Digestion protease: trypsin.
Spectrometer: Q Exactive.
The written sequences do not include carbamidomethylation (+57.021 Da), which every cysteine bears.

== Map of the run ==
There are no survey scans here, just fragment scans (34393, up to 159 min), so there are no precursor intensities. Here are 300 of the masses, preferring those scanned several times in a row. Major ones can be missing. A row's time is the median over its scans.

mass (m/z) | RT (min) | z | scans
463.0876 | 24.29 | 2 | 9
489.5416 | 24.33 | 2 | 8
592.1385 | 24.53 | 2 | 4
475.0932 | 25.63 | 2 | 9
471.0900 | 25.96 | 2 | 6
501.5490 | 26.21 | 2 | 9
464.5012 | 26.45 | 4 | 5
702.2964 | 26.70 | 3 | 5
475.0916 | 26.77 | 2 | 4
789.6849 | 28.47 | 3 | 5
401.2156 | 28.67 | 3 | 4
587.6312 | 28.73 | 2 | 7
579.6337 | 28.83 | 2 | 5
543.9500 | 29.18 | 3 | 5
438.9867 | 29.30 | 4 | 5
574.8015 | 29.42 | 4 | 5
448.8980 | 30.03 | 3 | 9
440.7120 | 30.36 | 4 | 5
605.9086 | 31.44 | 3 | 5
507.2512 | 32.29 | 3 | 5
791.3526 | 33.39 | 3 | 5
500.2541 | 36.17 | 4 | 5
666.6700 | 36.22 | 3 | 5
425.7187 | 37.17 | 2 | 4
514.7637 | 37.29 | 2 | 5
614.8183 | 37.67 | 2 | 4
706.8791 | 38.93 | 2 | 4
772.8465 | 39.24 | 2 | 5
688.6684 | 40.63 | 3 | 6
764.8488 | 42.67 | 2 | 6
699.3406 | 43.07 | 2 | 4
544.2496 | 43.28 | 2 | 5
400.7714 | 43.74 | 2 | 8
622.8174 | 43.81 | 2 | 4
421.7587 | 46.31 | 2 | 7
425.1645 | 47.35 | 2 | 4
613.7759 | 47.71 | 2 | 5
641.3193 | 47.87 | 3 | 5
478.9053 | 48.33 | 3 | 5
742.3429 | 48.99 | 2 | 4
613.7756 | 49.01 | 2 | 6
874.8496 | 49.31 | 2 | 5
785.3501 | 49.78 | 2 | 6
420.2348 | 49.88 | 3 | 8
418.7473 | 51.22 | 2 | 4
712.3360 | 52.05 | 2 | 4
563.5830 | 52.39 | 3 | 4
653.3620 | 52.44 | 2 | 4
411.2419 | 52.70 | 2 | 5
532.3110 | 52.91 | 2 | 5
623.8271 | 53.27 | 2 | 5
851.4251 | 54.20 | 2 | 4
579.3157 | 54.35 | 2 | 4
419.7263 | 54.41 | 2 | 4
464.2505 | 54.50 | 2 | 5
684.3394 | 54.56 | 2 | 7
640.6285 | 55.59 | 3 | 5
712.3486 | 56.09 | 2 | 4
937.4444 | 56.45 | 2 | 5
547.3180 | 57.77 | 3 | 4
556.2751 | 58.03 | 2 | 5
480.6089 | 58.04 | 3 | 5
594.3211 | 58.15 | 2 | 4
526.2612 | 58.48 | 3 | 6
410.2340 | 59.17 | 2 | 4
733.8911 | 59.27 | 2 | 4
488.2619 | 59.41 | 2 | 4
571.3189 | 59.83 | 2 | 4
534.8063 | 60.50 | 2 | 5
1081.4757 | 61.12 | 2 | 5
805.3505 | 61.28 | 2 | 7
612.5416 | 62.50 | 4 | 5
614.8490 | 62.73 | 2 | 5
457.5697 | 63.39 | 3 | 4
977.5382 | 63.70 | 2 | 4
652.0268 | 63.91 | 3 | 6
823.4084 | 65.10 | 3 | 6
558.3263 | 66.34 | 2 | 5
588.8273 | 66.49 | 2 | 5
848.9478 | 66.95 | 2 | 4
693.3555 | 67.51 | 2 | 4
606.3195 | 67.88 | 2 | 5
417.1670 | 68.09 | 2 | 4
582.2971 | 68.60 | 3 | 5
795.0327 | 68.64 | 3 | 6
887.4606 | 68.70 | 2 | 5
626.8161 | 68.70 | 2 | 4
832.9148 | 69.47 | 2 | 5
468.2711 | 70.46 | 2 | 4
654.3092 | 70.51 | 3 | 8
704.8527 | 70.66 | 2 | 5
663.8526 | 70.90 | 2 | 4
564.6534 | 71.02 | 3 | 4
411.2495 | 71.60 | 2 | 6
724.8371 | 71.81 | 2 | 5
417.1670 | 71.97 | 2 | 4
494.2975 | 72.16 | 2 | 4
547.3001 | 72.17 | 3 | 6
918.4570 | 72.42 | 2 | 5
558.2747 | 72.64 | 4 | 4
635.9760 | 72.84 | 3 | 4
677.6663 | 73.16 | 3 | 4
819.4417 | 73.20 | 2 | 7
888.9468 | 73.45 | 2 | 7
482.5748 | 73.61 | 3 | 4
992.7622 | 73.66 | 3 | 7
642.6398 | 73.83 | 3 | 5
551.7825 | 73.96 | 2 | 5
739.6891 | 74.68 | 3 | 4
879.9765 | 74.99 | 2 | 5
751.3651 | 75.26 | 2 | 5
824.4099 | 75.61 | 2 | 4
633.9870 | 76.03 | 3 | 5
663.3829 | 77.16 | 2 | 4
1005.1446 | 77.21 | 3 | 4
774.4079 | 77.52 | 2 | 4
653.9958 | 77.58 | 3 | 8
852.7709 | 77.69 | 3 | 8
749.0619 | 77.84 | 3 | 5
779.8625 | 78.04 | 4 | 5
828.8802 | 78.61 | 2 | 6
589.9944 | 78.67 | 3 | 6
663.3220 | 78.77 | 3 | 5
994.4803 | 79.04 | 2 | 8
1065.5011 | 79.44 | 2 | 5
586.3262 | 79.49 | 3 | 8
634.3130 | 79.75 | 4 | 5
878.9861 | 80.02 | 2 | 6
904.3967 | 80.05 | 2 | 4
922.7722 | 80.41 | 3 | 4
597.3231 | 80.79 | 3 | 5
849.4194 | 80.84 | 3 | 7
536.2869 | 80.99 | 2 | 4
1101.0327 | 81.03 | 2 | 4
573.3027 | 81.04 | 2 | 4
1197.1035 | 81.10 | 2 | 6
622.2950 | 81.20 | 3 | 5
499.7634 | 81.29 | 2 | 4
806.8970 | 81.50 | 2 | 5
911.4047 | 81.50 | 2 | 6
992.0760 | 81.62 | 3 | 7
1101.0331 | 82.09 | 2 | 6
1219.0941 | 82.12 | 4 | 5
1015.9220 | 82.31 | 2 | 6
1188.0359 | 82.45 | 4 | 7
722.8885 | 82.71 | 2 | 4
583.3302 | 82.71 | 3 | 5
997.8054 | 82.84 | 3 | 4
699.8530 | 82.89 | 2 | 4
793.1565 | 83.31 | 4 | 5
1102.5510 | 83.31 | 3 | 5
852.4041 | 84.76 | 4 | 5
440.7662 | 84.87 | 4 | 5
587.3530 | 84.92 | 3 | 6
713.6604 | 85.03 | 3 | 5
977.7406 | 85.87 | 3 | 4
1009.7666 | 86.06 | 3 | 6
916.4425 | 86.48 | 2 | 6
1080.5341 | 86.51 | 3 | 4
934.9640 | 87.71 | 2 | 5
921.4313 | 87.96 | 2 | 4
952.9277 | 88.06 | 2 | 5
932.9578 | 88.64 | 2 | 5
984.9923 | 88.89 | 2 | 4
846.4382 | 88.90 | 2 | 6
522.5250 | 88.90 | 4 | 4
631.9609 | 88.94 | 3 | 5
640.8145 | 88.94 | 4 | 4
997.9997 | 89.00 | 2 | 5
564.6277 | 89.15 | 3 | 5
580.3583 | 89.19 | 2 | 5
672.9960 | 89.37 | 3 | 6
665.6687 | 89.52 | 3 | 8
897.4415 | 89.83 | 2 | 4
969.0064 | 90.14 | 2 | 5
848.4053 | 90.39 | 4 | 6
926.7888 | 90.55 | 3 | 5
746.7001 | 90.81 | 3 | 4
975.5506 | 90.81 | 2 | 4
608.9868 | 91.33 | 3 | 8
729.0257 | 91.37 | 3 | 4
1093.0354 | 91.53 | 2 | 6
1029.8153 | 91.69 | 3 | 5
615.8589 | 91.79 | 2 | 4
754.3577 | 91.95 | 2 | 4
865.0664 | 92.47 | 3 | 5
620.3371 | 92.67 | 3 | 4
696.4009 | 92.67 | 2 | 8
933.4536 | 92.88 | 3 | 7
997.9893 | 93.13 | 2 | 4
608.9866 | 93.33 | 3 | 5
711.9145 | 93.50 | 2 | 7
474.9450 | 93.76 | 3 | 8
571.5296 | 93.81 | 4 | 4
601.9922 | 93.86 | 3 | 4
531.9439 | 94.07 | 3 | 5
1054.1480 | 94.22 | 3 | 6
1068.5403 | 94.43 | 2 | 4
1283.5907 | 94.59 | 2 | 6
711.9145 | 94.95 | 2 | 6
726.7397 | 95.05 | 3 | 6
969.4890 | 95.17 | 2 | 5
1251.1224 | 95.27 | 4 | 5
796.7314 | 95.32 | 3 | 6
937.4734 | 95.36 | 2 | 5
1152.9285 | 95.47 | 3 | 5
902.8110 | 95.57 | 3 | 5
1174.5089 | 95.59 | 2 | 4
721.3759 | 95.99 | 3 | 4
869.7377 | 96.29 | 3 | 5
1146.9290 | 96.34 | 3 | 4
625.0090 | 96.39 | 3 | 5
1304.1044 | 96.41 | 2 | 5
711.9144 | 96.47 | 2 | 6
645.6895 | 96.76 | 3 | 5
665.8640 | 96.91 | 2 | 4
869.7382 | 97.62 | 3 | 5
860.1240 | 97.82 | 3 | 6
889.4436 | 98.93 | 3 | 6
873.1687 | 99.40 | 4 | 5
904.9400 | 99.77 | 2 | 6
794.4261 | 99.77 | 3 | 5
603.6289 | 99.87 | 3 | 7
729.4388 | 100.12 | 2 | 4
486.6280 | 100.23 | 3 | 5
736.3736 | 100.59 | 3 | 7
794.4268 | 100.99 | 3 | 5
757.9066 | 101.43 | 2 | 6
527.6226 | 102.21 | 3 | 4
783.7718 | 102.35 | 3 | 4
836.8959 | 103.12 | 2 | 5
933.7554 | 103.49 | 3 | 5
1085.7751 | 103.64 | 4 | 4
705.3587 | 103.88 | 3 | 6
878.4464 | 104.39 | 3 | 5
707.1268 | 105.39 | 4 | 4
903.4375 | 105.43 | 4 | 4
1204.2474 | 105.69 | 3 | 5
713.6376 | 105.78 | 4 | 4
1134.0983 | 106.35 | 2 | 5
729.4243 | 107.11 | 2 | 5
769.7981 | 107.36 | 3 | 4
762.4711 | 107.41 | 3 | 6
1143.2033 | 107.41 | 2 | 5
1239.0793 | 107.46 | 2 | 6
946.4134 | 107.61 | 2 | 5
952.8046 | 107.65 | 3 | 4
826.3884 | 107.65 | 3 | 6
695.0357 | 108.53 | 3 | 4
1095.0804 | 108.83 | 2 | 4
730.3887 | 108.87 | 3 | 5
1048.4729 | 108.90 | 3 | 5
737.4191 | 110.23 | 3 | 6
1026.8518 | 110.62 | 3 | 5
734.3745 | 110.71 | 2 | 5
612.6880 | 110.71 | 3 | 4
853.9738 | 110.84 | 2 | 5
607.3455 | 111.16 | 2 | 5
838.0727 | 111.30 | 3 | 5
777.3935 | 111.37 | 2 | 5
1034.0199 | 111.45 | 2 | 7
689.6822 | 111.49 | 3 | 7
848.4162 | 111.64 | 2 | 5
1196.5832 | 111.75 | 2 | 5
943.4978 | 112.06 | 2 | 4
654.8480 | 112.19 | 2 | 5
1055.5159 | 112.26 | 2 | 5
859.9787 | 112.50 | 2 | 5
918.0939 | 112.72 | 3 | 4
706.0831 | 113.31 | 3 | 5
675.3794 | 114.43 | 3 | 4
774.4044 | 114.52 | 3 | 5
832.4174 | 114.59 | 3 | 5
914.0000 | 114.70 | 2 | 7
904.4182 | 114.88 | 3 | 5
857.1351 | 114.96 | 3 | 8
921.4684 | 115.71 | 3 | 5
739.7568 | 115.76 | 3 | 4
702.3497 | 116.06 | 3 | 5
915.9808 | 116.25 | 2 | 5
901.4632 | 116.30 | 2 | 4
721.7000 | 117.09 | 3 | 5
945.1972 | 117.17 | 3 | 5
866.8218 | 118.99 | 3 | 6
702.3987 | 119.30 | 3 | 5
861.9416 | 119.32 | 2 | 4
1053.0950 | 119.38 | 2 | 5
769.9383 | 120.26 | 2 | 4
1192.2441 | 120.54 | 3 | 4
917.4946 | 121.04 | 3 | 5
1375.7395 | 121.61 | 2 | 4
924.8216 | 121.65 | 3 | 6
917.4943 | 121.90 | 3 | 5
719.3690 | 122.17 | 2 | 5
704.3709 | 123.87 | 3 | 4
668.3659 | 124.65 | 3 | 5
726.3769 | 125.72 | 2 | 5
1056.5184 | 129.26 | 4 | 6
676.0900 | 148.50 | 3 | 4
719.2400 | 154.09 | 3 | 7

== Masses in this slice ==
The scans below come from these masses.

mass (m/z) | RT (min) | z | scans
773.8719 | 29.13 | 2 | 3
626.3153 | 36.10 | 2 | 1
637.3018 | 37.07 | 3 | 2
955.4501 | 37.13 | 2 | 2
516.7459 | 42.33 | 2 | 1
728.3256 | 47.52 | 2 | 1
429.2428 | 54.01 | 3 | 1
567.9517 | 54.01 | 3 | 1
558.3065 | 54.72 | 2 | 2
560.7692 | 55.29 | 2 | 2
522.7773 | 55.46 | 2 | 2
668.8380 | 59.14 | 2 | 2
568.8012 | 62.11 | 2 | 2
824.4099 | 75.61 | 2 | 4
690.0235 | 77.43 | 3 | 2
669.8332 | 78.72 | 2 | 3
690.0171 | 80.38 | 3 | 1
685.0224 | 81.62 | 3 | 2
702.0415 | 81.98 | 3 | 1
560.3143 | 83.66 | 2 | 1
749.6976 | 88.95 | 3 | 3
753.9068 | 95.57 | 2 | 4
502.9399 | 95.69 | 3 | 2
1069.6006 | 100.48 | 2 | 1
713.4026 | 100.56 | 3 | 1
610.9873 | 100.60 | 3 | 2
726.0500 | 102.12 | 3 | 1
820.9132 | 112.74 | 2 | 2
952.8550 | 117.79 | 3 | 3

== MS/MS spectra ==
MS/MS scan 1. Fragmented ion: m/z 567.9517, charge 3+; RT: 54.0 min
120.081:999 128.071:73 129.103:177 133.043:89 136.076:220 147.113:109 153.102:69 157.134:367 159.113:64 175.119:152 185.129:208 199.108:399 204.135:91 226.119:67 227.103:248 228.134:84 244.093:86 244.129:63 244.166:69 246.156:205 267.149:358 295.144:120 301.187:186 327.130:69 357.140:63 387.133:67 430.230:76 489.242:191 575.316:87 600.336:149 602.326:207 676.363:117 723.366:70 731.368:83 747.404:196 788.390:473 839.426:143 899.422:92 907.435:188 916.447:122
Peaks accounted for:
mz,ion
175.119,y1 +R
246.156,y2 +A
489.242,y4 +NE
602.326,y5 +L
731.368,y6 +E
788.390,y7 +G
916.447,y8 +Q
185.129,b2 +AL
899.422,y8-NH3
157.134,a2
Top hit: ALQDTASVQGELNEAR
Match probability: 99%

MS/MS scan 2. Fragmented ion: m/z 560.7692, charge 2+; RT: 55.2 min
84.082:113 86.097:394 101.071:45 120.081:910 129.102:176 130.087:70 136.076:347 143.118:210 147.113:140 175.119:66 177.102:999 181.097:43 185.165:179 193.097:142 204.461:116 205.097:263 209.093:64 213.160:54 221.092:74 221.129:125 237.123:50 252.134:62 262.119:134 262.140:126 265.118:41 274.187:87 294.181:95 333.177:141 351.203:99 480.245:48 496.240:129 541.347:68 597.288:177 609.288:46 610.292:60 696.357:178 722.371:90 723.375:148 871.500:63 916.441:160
Peaks accounted for:
mz,ion
147.113,y1 +K
262.140,y2 +D
333.177,y3 +A
496.240,y4 +Y
597.288,y5 +T
696.357,y6 +V
916.441,y8 +GY
205.097,b2 +GF
262.119,b3 +G
129.102,y1-H2O
130.087,y1-NH3
177.102,a2
193.097,internal GY-CO
221.092,internal GY
237.123,internal TY-CO
265.118,internal TY
84.082,immonium K-NH3
120.081,immonium F
136.076,immonium Y
Top hit: GFGYVTYADK
Match probability: 99%

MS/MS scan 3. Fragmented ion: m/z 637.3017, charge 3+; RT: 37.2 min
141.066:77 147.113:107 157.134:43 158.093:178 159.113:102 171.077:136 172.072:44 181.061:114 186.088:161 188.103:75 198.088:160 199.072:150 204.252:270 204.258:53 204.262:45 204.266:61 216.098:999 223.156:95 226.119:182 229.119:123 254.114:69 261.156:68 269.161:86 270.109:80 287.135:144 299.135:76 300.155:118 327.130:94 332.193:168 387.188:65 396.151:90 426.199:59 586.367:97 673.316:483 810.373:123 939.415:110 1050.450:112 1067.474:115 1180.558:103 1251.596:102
Peaks accounted for:
mz,ion
147.113,y1 +K
261.156,y2 +N
332.193,y3 +A
673.316,y6 +PED
810.373,y7 +H
939.415,y8 +E
1067.474,y9 +Q
1180.558,y10 +I
1251.596,y11 +A
216.098,b2 +TN
287.135,b3 +A
1050.450,y9-NH3
198.088,b2-H2O
199.072,b2-NH3
270.109,b3-NH3
327.130,b4-NH3
188.103,a2
158.093,internal NA-CO
186.088,internal NA
229.119,internal VE
300.155,internal VEA
387.188,internal SVEA
Top hit: TNAGSVEAIQEHPEDANK
Match probability: 99%

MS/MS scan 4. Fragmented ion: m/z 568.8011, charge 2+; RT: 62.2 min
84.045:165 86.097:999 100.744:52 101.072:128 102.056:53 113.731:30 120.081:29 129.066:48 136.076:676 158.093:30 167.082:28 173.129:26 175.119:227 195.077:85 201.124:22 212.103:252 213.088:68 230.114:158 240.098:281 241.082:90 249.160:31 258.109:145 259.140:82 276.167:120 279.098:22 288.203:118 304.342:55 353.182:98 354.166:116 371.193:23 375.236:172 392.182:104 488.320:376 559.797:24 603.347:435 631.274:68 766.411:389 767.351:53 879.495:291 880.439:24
Peaks accounted for:
mz,ion
175.119,y1 +R
276.167,y2 +T
375.236,y3 +V
488.320,y4 +I
603.347,y5 +D
766.411,y6 +Y
879.495,y7 +L
258.109,b2 +QE
371.193,b3 +L
158.093,y1-NH3
259.140,y2-NH3
240.098,b2-H2O
241.082,b2-NH3
353.182,b3-H2O
354.166,b3-NH3
631.274,b5-H2O
101.072,a1
230.114,a2
559.797,prec-H2O²⁺
173.129,internal VT-CO
201.124,internal VT
279.098,internal YD
392.182,internal LYD
84.045,immonium E-H2O
86.097,immonium L/I
102.056,immonium E
136.076,immonium Y
Top hit: QELYDIVTR
Match probability: 99%

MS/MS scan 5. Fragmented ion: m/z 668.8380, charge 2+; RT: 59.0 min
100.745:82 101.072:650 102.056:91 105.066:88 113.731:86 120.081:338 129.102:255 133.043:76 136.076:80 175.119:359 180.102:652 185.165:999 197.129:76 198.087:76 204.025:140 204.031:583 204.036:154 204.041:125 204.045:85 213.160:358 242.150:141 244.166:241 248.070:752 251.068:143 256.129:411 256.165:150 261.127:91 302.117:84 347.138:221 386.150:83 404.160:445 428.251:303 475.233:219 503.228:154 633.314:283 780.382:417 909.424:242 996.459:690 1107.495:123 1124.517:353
Peaks accounted for:
mz,ion
175.119,y1 +R
633.314,y5
780.382,y6 +F
909.424,y7 +E
996.459,y8 +S
1124.517,y9 +Q
213.160,b2 +VL
428.251,b4 +QS
1107.495,y9-NH3
185.165,a2
242.150,internal LQ
101.072,immonium Q
102.056,immonium E
120.081,immonium F
133.043,immonium C(cam)
Top hit: VLQSEFCNAIR
Match probability: 99%

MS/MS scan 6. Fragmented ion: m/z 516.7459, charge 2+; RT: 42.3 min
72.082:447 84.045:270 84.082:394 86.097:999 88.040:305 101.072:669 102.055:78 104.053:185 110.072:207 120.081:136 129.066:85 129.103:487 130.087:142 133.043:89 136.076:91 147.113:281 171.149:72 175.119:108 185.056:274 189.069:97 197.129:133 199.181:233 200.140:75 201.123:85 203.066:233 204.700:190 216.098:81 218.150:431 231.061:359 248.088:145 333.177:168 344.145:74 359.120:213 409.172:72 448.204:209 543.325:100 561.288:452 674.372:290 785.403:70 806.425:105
Peaks accounted for:
mz,ion
147.113,y1 +K
218.150,y2 +A
333.177,y3 +D
448.204,y4 +D
561.288,y5 +L
674.372,y6 +I
231.061,b2 +DD
359.120,b3 +Q
129.103,y1-H2O
130.087,y1-NH3
200.140,y2-H2O
201.123,y2-NH3
785.403,y7-NH3
88.040,a1
203.066,a2
344.145,internal LDD
84.045,immonium Q-NH3
84.082,immonium K-NH3
86.097,immonium L/I
101.072,immonium Q
Top hit: DDQILDDAK
Match probability: 99%

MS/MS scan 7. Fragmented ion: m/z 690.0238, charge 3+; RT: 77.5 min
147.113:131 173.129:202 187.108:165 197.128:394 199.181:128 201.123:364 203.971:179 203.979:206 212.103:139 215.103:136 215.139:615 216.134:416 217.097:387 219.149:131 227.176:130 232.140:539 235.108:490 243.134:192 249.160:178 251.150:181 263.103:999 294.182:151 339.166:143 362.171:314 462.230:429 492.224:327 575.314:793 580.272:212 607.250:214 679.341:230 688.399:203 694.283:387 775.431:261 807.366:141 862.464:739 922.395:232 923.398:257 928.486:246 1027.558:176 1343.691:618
Peaks accounted for:
mz,ion
232.140,y2 +GR
462.230,y4 +TE
575.314,y5 +L
688.399,y6 +I
775.431,y7 +S
862.464,y8 +S
1343.691,y14
263.103,b2 +FD
362.171,b3 +V
235.108,a2
173.129,internal SI-CO
187.108,internal VS
197.128,internal LT-H2O
199.181,internal IL-CO
201.123,internal SI
212.103,internal PN
215.103,internal DV
215.139,internal LT
216.134,internal SK
227.176,internal IL
Top hit: FDVFSKPNGGGVSSILTEGR isolated at M+1
Match probability: 90%

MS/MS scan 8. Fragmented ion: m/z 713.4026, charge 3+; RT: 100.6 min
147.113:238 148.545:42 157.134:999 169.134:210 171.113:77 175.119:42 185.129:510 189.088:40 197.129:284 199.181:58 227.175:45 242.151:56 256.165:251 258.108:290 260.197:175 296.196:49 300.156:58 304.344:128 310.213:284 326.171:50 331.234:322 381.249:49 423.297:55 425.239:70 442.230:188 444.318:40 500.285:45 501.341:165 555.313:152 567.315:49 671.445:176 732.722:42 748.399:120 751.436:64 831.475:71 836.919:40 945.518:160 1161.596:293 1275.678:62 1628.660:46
Peaks accounted for:
mz,ion
147.113,y1 +K
260.197,y2 +L
331.234,y3 +A
444.318,y4 +I
501.341,y5 +G
671.445,y7 +GL
831.475,y8 +C
945.518,y9 +N
1161.596,y11 +SE
185.129,b2 +AI
256.165,b3 +A
442.230,b5 +AD
555.313,b6 +L
751.436,b8 +PV
157.134,a2
169.134,internal PV-CO
171.113,internal GL
197.129,internal PV
199.181,internal LI-CO
227.175,internal LI
242.151,internal GIA
258.108,internal AAD
300.156,internal ADL
310.213,internal LPV
326.171,internal DLP
423.297,internal LPVL
425.239,internal DLPV
Top hit: AIAADLPVLISENCGLGIALK
Match probability: 99%

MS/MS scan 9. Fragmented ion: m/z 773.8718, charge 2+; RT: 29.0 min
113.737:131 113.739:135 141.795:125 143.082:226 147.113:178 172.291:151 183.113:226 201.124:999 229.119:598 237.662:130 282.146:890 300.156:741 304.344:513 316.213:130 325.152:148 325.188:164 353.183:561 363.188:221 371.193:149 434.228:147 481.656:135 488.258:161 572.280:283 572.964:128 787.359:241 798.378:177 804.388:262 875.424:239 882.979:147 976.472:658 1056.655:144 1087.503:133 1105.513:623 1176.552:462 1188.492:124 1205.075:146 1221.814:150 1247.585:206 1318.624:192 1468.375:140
Peaks accounted for:
mz,ion
147.113,y1 +K
363.188,y3 +SE
434.228,y4 +A
804.388,y7 +QQN
875.424,y8 +A
976.472,y9 +T
1105.513,y10 +E
1176.552,y11 +A
1247.585,y12 +A
1318.624,y13 +A
229.119,b2 +EV
300.156,b3 +A
371.193,b4 +A
787.359,y7-NH3
1087.503,y10-H2O
282.146,b3-H2O
353.183,b4-H2O
201.124,a2
143.082,internal AA
Top hit: EVAAAETAQQNASEK
Match probability: 99%

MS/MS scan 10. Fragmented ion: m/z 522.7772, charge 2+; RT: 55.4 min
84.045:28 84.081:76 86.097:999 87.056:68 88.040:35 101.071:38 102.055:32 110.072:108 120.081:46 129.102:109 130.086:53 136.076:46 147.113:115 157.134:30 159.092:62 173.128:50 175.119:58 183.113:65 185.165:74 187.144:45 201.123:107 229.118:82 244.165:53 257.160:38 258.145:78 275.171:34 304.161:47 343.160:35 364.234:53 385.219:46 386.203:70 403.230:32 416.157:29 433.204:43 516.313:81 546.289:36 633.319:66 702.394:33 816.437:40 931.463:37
Peaks accounted for:
mz,ion
147.113,y1 +K
275.171,y2 +Q
403.230,y3 +Q
516.313,y4 +L
702.394,y5 +W
816.437,y6 +N
931.463,y7 +D
229.118,b2 +LD
343.160,b3 +N
129.102,y1-H2O
130.086,y1-NH3
257.160,y2-H2O
258.145,y2-NH3
385.219,y3-H2O
386.203,y3-NH3
201.123,a2
416.157,internal DNW
84.045,immonium Q-NH3
84.081,immonium K-NH3
86.097,immonium L/I
87.056,immonium N
88.040,immonium D
101.071,immonium Q
159.092,immonium W
Top hit: LDNWLQQK
Match probability: 99%

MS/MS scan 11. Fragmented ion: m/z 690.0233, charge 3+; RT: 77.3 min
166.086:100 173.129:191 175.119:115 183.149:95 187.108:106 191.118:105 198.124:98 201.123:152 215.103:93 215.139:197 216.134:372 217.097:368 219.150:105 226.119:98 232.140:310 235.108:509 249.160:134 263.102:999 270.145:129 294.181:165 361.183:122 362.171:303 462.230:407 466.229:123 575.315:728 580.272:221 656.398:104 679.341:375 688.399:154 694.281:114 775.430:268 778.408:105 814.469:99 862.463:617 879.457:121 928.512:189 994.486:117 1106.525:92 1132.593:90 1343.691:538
Peaks accounted for:
mz,ion
175.119,y1 +R
232.140,y2 +G
361.183,y3 +E
462.230,y4 +T
575.315,y5 +L
688.399,y6 +I
775.430,y7 +S
862.463,y8 +S
1132.593,y12
1343.691,y14 +PN
263.102,b2 +FD
362.171,b3 +V
1106.525,b11
235.108,a2
173.129,internal SI-CO
187.108,internal VS
198.124,internal SK-H2O
201.123,internal SI
215.103,internal DV
215.139,internal LT
216.134,internal SK
Top hit: FDVFSKPNGGGVSSILTEGR isolated at M+1
Match probability: 99%

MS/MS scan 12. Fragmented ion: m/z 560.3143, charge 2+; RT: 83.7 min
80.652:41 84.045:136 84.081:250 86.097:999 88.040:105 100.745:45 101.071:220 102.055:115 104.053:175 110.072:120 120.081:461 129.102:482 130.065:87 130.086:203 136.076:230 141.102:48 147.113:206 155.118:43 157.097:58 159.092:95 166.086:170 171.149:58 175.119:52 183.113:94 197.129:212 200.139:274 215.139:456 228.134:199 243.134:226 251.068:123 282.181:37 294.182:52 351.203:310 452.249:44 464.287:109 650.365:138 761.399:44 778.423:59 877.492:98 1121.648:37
Peaks accounted for:
mz,ion
147.113,y1 +K
294.182,y2 +F
351.203,y3 +G
464.287,y4 +I
650.365,y5 +W
778.423,y6 +Q
877.492,y7 +V
243.134,b2 +EL
129.102,y1-H2O
130.086,y1-NH3
761.399,y6-NH3
452.249,b4-H2O
102.055,a1
215.139,a2
200.139,internal VQ-CO
228.134,internal VQ
84.045,immonium E-H2O
84.081,immonium K-NH3
86.097,immonium L/I
101.071,immonium Q
120.081,immonium F
159.092,immonium W
Top hit: ELVQWIGFK
Match probability: 99%

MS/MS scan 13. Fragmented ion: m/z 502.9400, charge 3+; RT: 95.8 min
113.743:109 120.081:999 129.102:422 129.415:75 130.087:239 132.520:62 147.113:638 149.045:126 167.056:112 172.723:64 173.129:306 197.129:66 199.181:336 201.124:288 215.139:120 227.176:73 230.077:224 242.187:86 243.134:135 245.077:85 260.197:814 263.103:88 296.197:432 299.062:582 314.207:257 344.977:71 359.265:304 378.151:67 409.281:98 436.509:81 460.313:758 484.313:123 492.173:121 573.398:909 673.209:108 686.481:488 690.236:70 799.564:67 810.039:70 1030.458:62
Peaks accounted for:
mz,ion
147.113,y1 +K
260.197,y2 +L
359.265,y3 +V
460.313,y4 +T
573.398,y5 +L
686.481,y6 +L
799.564,y7 +L
263.103,b2 +FD
492.173,b4 +ND
129.102,y1-H2O
130.087,y1-NH3
242.187,y2-H2O
690.236,b6-H2O
173.129,internal SL-CO
197.129,internal LT-H2O
199.181,internal LL-CO
201.124,internal SL
215.139,internal LT
227.176,internal LL
230.077,internal DN
245.077,internal DE
296.197,internal SLL-H2O
314.207,internal SLL
120.081,immonium F
Top hit: FDNDESLLLTVLK
Match probability: 99%

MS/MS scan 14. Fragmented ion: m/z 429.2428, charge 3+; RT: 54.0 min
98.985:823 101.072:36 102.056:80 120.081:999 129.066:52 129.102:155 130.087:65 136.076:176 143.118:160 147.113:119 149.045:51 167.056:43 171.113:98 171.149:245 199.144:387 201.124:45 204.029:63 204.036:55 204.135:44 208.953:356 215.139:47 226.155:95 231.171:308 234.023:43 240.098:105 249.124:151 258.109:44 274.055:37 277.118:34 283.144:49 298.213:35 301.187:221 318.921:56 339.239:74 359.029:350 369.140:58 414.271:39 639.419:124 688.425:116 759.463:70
Peaks accounted for:
mz,ion
147.113,y1 +K
204.135,y2 +G
301.187,y3 +P
414.271,y4 +L
639.419,y6 +PK
277.118,b2 +FE
129.102,y1-H2O
130.087,y1-NH3
249.124,a2
339.239,internal IPK
101.072,immonium Q
102.056,immonium E
120.081,immonium F
Top hit: FEQEIPKLPGK
Match probability: 99%

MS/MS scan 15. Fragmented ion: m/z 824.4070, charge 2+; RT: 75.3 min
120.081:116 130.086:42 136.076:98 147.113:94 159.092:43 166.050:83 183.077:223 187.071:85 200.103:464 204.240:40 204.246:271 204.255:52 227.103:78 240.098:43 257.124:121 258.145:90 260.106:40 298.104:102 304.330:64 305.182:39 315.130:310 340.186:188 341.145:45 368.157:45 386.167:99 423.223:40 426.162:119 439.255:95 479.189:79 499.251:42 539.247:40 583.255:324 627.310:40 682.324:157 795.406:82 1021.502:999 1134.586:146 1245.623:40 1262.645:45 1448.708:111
Peaks accounted for:
mz,ion
147.113,y1 +K
423.223,y3 +FE
583.255,y4 +C
682.324,y5 +V
795.406,y6 +I
1021.502,y8 +PE
1134.586,y9 +L
1262.645,y10 +Q
1448.708,y12 +GE
200.103,b2 +AQ
257.124,b3 +G
386.167,b4 +E
627.310,b6 +QL
130.086,y1-NH3
258.145,y2-H2O
1245.623,y10-NH3
183.077,b2-NH3
240.098,b3-NH3
368.157,b4-H2O
187.071,internal GE
227.103,internal PE
260.106,internal VC
315.130,internal QGE
340.186,internal LPE
439.255,internal PEIV
120.081,immonium F
Top hit: AQGEQLPEIVCFEK
Match probability: 99%

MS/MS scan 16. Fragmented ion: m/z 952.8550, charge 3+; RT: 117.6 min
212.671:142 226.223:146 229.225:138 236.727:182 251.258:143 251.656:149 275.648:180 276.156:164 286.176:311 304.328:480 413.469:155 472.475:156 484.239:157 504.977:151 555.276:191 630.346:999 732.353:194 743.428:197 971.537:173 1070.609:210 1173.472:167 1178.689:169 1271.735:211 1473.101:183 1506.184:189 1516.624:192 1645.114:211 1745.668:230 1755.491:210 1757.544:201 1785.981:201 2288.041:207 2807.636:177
Peaks accounted for:
mz,ion
276.156,y2 +EK
630.346,y5 +PKE
743.428,y6 +I
971.537,y8 +VE
1070.609,y9 +V
1785.981,y16
286.176,b3 +TAI
484.239,b5-H2O
555.276,b6-H2O
Top hit: TAITDAAGVASLLTTAETVVVEIPKEEK
Match probability: 90%

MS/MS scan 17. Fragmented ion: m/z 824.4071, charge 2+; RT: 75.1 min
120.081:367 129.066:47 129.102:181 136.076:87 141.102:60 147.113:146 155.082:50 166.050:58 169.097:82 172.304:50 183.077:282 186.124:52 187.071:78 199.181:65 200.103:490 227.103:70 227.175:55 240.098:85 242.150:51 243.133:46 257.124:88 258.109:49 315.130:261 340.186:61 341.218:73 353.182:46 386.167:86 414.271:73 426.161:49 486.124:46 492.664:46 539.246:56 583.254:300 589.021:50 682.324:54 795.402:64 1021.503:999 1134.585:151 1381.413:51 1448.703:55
The same precursor as scan 15 and at about the same time. The peaks in common include that scan's b4, y1, y4, y5, y6, y8, y9 and y12.
Peaks accounted for:
mz,ion
147.113,y1 +K
583.254,y4 +CFE
682.324,y5 +V
795.402,y6 +I
1021.503,y8 +PE
1134.585,y9 +L
1448.703,y12 +GEQ
200.103,b2 +AQ
257.124,b3 +G
386.167,b4 +E
129.102,y1-H2O
183.077,b2-NH3
240.098,b3-NH3
187.071,internal GE
227.103,internal PE
242.150,internal QL
243.133,internal EI
258.109,internal EQ
315.130,internal QGE
340.186,internal LPE
120.081,immonium F
Top hit: AQGEQLPEIVCFEK
Match probability: 99%

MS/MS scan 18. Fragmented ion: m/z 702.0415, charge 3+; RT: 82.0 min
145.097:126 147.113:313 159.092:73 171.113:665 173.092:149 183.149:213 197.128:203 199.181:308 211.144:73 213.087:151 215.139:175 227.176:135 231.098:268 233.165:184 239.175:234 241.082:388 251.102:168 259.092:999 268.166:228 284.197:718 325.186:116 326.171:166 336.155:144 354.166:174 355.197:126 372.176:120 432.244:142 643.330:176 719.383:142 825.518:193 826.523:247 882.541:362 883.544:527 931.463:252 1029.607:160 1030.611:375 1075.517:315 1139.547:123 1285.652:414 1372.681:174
Peaks accounted for:
mz,ion
147.113,y1 +K
719.383,y6
931.463,y8 +PD
1075.517,y10 +GS
1285.652,y12 +PL
643.330,y12²⁺
1372.681,y13 +S
171.113,b2 +GI
284.197,b3 +L
1029.607,b10
268.166,internal PLG
336.155,internal TAY
355.197,internal SPLG
Top hit: GILLTAYSPLGSPDRPFGDK
Match probability: 90%

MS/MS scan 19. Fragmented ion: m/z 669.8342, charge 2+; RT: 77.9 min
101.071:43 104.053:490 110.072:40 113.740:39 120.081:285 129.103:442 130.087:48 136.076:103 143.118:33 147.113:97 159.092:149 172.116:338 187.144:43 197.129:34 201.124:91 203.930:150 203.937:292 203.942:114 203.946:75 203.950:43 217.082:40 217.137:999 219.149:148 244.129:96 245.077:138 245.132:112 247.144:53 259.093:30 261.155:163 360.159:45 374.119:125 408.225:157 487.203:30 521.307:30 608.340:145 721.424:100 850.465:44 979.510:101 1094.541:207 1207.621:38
Peaks accounted for:
mz,ion
147.113,y1 +K
261.155,y2 +N
408.225,y3 +F
521.307,y4 +L
608.340,y5 +S
721.424,y6 +I
850.465,y7 +E
979.510,y8 +E
1094.541,y9 +D
1207.621,y10 +L
245.132,b2 +ML
360.159,b3 +D
129.103,y1-H2O
130.087,y1-NH3
244.129,y2-NH3
217.137,a2
201.124,internal IS
217.082,internal DE-CO
245.077,internal DE
259.093,internal EE
374.119,internal DEE
487.203,internal LDEE
104.053,immonium M
120.081,immonium F
Top hit: MLDEEISLFNK
Match probability: 99%

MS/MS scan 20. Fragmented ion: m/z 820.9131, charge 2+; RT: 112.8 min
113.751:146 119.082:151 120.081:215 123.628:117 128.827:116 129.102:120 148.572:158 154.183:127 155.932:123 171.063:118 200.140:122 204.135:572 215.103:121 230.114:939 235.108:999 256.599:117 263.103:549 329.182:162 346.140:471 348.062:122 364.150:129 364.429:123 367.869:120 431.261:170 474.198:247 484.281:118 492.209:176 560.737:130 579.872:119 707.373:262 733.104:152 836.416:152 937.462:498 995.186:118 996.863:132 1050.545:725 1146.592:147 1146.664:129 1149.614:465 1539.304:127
Peaks accounted for:
mz,ion
204.135,y2 +GK
431.261,y4 +NL
707.373,y6 +FE
836.416,y7 +E
937.462,y8 +T
1050.545,y9 +L
1149.614,y10 +V
263.103,b2 +DF
364.150,b3 +T
492.209,b4 +Q
129.102,y1-H2O
346.140,b3-H2O
474.198,b4-H2O
235.108,a2
230.114,internal TQ
329.182,internal TQV
120.081,immonium F
Top hit: DFTQVLTEFENLGK
Match probability: 99%

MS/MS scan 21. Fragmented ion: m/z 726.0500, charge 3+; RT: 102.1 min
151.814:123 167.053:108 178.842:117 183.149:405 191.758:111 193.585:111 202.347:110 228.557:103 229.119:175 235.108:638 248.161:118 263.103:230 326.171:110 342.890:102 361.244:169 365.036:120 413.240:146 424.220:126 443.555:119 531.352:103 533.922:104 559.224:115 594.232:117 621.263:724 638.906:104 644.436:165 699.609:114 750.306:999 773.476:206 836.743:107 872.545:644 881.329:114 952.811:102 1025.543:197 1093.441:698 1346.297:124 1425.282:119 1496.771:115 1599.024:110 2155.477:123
Peaks accounted for:
mz,ion
248.161,y2 +TK
361.244,y3 +L
531.352,y5 +AV
644.436,y6 +L
773.476,y7 +E
872.545,y8 +V
621.263,b5
750.306,b6 +E
1093.441,b9 +IDD
229.119,internal ID
235.108,internal SF
263.103,internal FD
326.171,internal DPI
413.240,internal VELA
Top hit: RDSFDEIDDPIVELAVLTK isolated at M+1
Match probability: 90%

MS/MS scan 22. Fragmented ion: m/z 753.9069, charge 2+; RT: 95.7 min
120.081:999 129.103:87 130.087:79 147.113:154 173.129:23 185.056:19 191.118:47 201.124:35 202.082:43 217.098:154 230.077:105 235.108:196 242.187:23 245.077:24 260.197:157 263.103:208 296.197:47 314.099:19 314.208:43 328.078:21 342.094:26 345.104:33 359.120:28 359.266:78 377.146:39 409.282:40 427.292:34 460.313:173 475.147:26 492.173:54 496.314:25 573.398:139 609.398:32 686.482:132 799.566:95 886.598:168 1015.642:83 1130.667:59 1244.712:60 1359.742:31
The same neutral mass as scan 13, in a different charge state and at about the same time. The peaks in common include scan 13's b4, y1, y2, y3, y4, y5, y6 and y7.
Peaks accounted for:
mz,ion
147.113,y1 +K
260.197,y2 +L
359.266,y3 +V
460.313,y4 +T
573.398,y5 +L
686.482,y6 +L
799.566,y7 +L
886.598,y8 +S
1015.642,y9 +E
1130.667,y10 +D
1244.712,y11 +N
1359.742,y12 +D
263.103,b2 +FD
377.146,b3 +N
492.173,b4 +D
129.103,y1-H2O
130.087,y1-NH3
242.187,y2-H2O
475.147,b4-NH3
235.108,a2
173.129,internal SL-CO
201.124,internal SL
202.082,internal DN-CO
230.077,internal DN
245.077,internal DE
296.197,internal SLL-H2O
314.208,internal SLL
345.104,internal DND
359.120,internal NDE
427.292,internal SLLL
120.081,immonium F
Top hit: FDNDESLLLTVLK
Match probability: 99%

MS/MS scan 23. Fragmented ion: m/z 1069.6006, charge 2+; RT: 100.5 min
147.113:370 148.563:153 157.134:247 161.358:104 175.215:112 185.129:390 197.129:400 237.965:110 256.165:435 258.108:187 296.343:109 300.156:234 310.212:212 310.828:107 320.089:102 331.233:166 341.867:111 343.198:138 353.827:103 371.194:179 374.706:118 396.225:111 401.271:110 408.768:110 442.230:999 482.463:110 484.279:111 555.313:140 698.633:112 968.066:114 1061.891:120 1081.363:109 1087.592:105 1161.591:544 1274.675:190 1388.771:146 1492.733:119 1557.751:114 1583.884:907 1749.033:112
Same neutral mass as scan 8, in a different charge state and at about the same time. Recurring here: that scan's b2, b3, b5, b6, y1, y3 and y11.
Peaks accounted for:
mz,ion
147.113,y1 +K
331.233,y3 +AL
1161.591,y11
1274.675,y12 +I
1583.884,y15 +PVL
185.129,b2 +AI
256.165,b3 +A
442.230,b5 +AD
555.313,b6 +L
157.134,a2
197.129,internal PV
258.108,internal AAD
300.156,internal ADL
310.212,internal LPV
371.194,internal IAAD
Top hit: AIAADLPVLISENCGLGIALK
Match probability: 90%

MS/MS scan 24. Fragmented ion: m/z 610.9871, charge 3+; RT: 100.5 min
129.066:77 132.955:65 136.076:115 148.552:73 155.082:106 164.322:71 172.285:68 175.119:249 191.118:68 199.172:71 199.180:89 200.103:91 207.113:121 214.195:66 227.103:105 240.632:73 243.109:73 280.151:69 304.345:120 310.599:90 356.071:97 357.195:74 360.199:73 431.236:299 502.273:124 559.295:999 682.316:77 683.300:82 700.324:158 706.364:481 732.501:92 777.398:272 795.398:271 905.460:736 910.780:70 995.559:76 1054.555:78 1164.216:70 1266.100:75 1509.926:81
Peaks accounted for:
mz,ion
175.119,y1 +R
360.199,y3 +GQ
431.236,y4 +A
502.273,y5 +A
559.295,y6 +G
280.151,y6²⁺
706.364,y7 +F
777.398,y8 +A
905.460,y10 +GA
700.324,b6
1054.555,b10
682.316,b6-H2O
683.300,b6-NH3
795.398,b7-H2O
129.066,internal GA
200.103,internal GAA
243.109,internal NQ
Top hit: ENTINQLIGAAFGAAGQR
Match probability: 99%

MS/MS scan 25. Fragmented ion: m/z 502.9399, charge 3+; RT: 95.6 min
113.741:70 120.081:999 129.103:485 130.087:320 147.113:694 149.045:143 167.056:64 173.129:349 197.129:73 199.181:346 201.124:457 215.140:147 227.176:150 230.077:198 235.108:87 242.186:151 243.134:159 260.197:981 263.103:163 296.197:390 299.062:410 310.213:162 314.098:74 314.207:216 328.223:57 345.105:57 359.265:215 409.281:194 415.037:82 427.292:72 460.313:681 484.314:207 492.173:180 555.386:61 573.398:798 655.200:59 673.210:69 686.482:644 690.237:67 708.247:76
Same precursor as scan 13 and at about the same time. Recurring here: scan 13's b2, b4, y1, y2, y3, y4, y5 and y6.
Peaks accounted for:
mz,ion
147.113,y1 +K
260.197,y2 +L
359.265,y3 +V
460.313,y4 +T
573.398,y5 +L
686.482,y6 +L
263.103,b2 +FD
492.173,b4 +ND
708.247,b6 +ES
129.103,y1-H2O
130.087,y1-NH3
242.186,y2-H2O
555.386,y5-H2O
690.237,b6-H2O
235.108,a2
173.129,internal SL-CO
197.129,internal LT-H2O
199.181,internal LL-CO
201.124,internal SL
215.140,internal LT
227.176,internal LL
230.077,internal DN
296.197,internal SLL-H2O
310.213,internal LLT-H2O
314.207,internal SLL
328.223,internal LLT
345.105,internal DND
427.292,internal SLLL
120.081,immonium F
Top hit: FDNDESLLLTVLK
Match probability: 99%

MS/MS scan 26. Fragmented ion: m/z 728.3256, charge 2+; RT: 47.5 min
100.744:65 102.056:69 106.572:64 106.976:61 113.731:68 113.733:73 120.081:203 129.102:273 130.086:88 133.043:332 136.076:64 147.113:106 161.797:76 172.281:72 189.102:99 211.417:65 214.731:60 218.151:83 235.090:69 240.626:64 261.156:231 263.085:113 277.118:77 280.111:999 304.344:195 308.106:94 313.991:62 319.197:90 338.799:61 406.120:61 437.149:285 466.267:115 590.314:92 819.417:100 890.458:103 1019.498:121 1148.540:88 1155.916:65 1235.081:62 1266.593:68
Peaks accounted for:
mz,ion
147.113,y1 +K
261.156,y2 +N
590.314,y5 +TLD
819.417,y7 +TQ
890.458,y8 +A
1019.498,y9 +E
1148.540,y10 +E
308.106,b2 +CF
437.149,b3 +E
129.102,y1-H2O
130.086,y1-NH3
133.043,a1
280.111,a2
277.118,internal FE
102.056,immonium E
120.081,immonium F
Top hit: CFEEATQTLDNK
Match probability: 99%

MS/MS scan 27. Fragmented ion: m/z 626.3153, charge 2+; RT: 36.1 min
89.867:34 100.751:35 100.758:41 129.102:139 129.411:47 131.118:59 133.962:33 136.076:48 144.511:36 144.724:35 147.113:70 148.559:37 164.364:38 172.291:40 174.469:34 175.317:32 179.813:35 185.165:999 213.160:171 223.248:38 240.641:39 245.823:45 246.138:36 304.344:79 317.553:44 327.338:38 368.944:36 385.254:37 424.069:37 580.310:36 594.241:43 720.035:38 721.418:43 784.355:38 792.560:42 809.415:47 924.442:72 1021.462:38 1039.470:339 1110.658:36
Peaks accounted for:
mz,ion
147.113,y1 +K
580.310,y5
809.415,y7 +TQ
924.442,y8 +D
1039.470,y9 +D
213.160,b2 +VI
129.102,y1-H2O
1021.462,y9-H2O
185.165,a2
136.076,immonium Y
Top hit: VIDDTQGNVYK
Match probability: 95%

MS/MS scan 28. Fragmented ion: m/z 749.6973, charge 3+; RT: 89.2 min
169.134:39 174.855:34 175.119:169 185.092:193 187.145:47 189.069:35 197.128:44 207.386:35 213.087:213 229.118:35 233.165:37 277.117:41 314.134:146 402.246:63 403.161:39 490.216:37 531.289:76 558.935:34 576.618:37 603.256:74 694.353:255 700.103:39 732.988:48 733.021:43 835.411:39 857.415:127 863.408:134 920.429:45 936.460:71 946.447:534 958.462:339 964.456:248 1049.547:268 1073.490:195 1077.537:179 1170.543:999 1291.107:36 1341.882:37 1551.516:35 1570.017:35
Peaks accounted for:
mz,ion
175.119,y1 +R
402.246,y3 +NL
531.289,y4 +E
694.353,y5 +Y
857.415,y6 +Y
958.462,y7 +T
1073.490,y8 +D
1170.543,y9 +P
603.256,b5
863.408,b7 +FL
964.456,b8 +T
1077.537,b9 +I
946.447,b8-H2O
835.411,a7
936.460,a8
1049.547,a9
185.092,internal PD-CO
189.069,internal GM
213.087,internal PD
277.117,internal EF
314.134,internal PDT
Top hit: ERGMEFLTIPDTYYENLR
Match probability: 99%

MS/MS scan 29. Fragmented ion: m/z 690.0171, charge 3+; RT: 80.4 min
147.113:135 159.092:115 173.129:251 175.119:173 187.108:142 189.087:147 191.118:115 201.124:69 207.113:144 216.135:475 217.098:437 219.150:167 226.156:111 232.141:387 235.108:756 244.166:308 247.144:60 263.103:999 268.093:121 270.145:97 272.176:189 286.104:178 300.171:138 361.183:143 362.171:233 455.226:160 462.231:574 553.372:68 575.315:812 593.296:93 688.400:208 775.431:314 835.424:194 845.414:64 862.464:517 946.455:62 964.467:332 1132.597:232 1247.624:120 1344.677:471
Peaks accounted for:
mz,ion
175.119,y1 +R
232.141,y2 +G
361.183,y3 +E
462.231,y4 +T
575.315,y5 +L
688.400,y6 +I
775.431,y7 +S
862.464,y8 +S
1132.597,y12
1247.624,y13 +N[+0.9840]
1344.677,y14 +P
263.103,b2 +FD
362.171,b3 +V
235.108,a2
173.129,internal SI-CO
187.108,internal VS
201.124,internal SI
216.135,internal SK
219.150,internal VF-CO
226.156,internal KP
247.144,internal VF
Top hit: FDVFSKPN[+0.9840]GGGVSSILTEGR
Match probability: 98%

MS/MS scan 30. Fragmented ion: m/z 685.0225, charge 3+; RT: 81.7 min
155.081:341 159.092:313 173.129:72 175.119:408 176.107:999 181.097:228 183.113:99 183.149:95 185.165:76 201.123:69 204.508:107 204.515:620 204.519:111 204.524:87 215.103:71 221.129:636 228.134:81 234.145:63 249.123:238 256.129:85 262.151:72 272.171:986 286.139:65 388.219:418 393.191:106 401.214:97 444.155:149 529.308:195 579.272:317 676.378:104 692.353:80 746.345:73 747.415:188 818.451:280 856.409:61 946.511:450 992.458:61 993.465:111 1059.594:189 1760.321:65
Peaks accounted for:
mz,ion
175.119,y1 +R
272.171,y2 +P
401.214,y3 +E
529.308,y4 +K
676.378,y5 +F
747.415,y6 +A
818.451,y7 +A
946.511,y8 +Q
1059.594,y9 +I
249.123,b2 +FT
221.129,a2
155.081,internal PG
256.129,internal TPG
Top hit: FTPGTFTNQIQAAFKEPR
Match probability: 99%

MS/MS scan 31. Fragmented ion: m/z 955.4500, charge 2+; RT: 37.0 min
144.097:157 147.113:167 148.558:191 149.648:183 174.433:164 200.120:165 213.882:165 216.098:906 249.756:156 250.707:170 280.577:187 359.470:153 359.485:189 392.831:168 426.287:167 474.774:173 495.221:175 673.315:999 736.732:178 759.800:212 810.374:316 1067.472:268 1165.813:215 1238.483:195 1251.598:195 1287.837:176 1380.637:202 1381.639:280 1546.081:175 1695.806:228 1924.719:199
Same neutral mass as scan 3, in a different charge state and at about the same time. The peaks in common include scan 3's b2, y1, y6, y7, y9 and y11.
Peaks accounted for:
mz,ion
147.113,y1 +K
673.315,y6
810.374,y7 +H
1067.472,y9 +QE
1251.598,y11 +AI
1380.637,y12 +E
216.098,b2 +TN
1381.639,y12 isotope
Top hit: TNAGSVEAIQEHPEDANK
Match probability: 90%

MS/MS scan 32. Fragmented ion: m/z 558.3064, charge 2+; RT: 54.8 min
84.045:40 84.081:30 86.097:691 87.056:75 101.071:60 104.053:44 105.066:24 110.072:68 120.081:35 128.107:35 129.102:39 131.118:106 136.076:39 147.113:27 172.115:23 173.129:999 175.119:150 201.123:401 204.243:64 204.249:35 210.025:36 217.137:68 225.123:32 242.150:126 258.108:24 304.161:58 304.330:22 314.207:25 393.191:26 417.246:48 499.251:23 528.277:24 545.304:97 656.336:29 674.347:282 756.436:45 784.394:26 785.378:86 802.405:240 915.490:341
Peaks accounted for: -
Top hit: unknown

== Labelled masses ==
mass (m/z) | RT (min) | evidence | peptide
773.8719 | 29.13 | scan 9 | EVAAAETAQQNASEK
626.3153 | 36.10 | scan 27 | VIDDTQGNVYK
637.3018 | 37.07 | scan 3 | TNAGSVEAIQEHPEDANK
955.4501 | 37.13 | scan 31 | TNAGSVEAIQEHPEDANK
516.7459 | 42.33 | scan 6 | DDQILDDAK
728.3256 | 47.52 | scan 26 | CFEEATQTLDNK
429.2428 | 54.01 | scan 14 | FEQEIPKLPGK
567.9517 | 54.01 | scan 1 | ALQDTASVQGELNEAR
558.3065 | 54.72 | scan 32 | unlabelled
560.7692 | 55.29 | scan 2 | GFGYVTYADK
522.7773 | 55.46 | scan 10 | LDNWLQQK
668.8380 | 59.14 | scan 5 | VLQSEFCNAIR
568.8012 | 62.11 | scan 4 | QELYDIVTR
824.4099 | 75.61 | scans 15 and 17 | AQGEQLPEIVCFEK
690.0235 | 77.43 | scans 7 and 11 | FDVFSKPNGGGVSSILTEGR isolated at M+1
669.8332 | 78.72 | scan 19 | MLDEEISLFNK
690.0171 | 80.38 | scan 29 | FDVFSKPN[+0.9840]GGGVSSILTEGR
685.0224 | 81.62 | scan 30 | FTPGTFTNQIQAAFKEPR
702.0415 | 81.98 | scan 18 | GILLTAYSPLGSPDRPFGDK
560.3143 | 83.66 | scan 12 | ELVQWIGFK
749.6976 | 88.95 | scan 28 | ERGMEFLTIPDTYYENLR
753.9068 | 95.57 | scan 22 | FDNDESLLLTVLK
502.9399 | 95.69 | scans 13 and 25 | FDNDESLLLTVLK
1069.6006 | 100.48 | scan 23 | AIAADLPVLISENCGLGIALK
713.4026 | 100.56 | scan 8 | AIAADLPVLISENCGLGIALK
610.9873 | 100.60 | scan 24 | ENTINQLIGAAFGAAGQR
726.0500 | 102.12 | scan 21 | RDSFDEIDDPIVELAVLTK isolated at M+1
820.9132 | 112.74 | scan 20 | DFTQVLTEFENLGK
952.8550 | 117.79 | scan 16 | TAITDAAGVASLLTTAETVVVEIPKEEK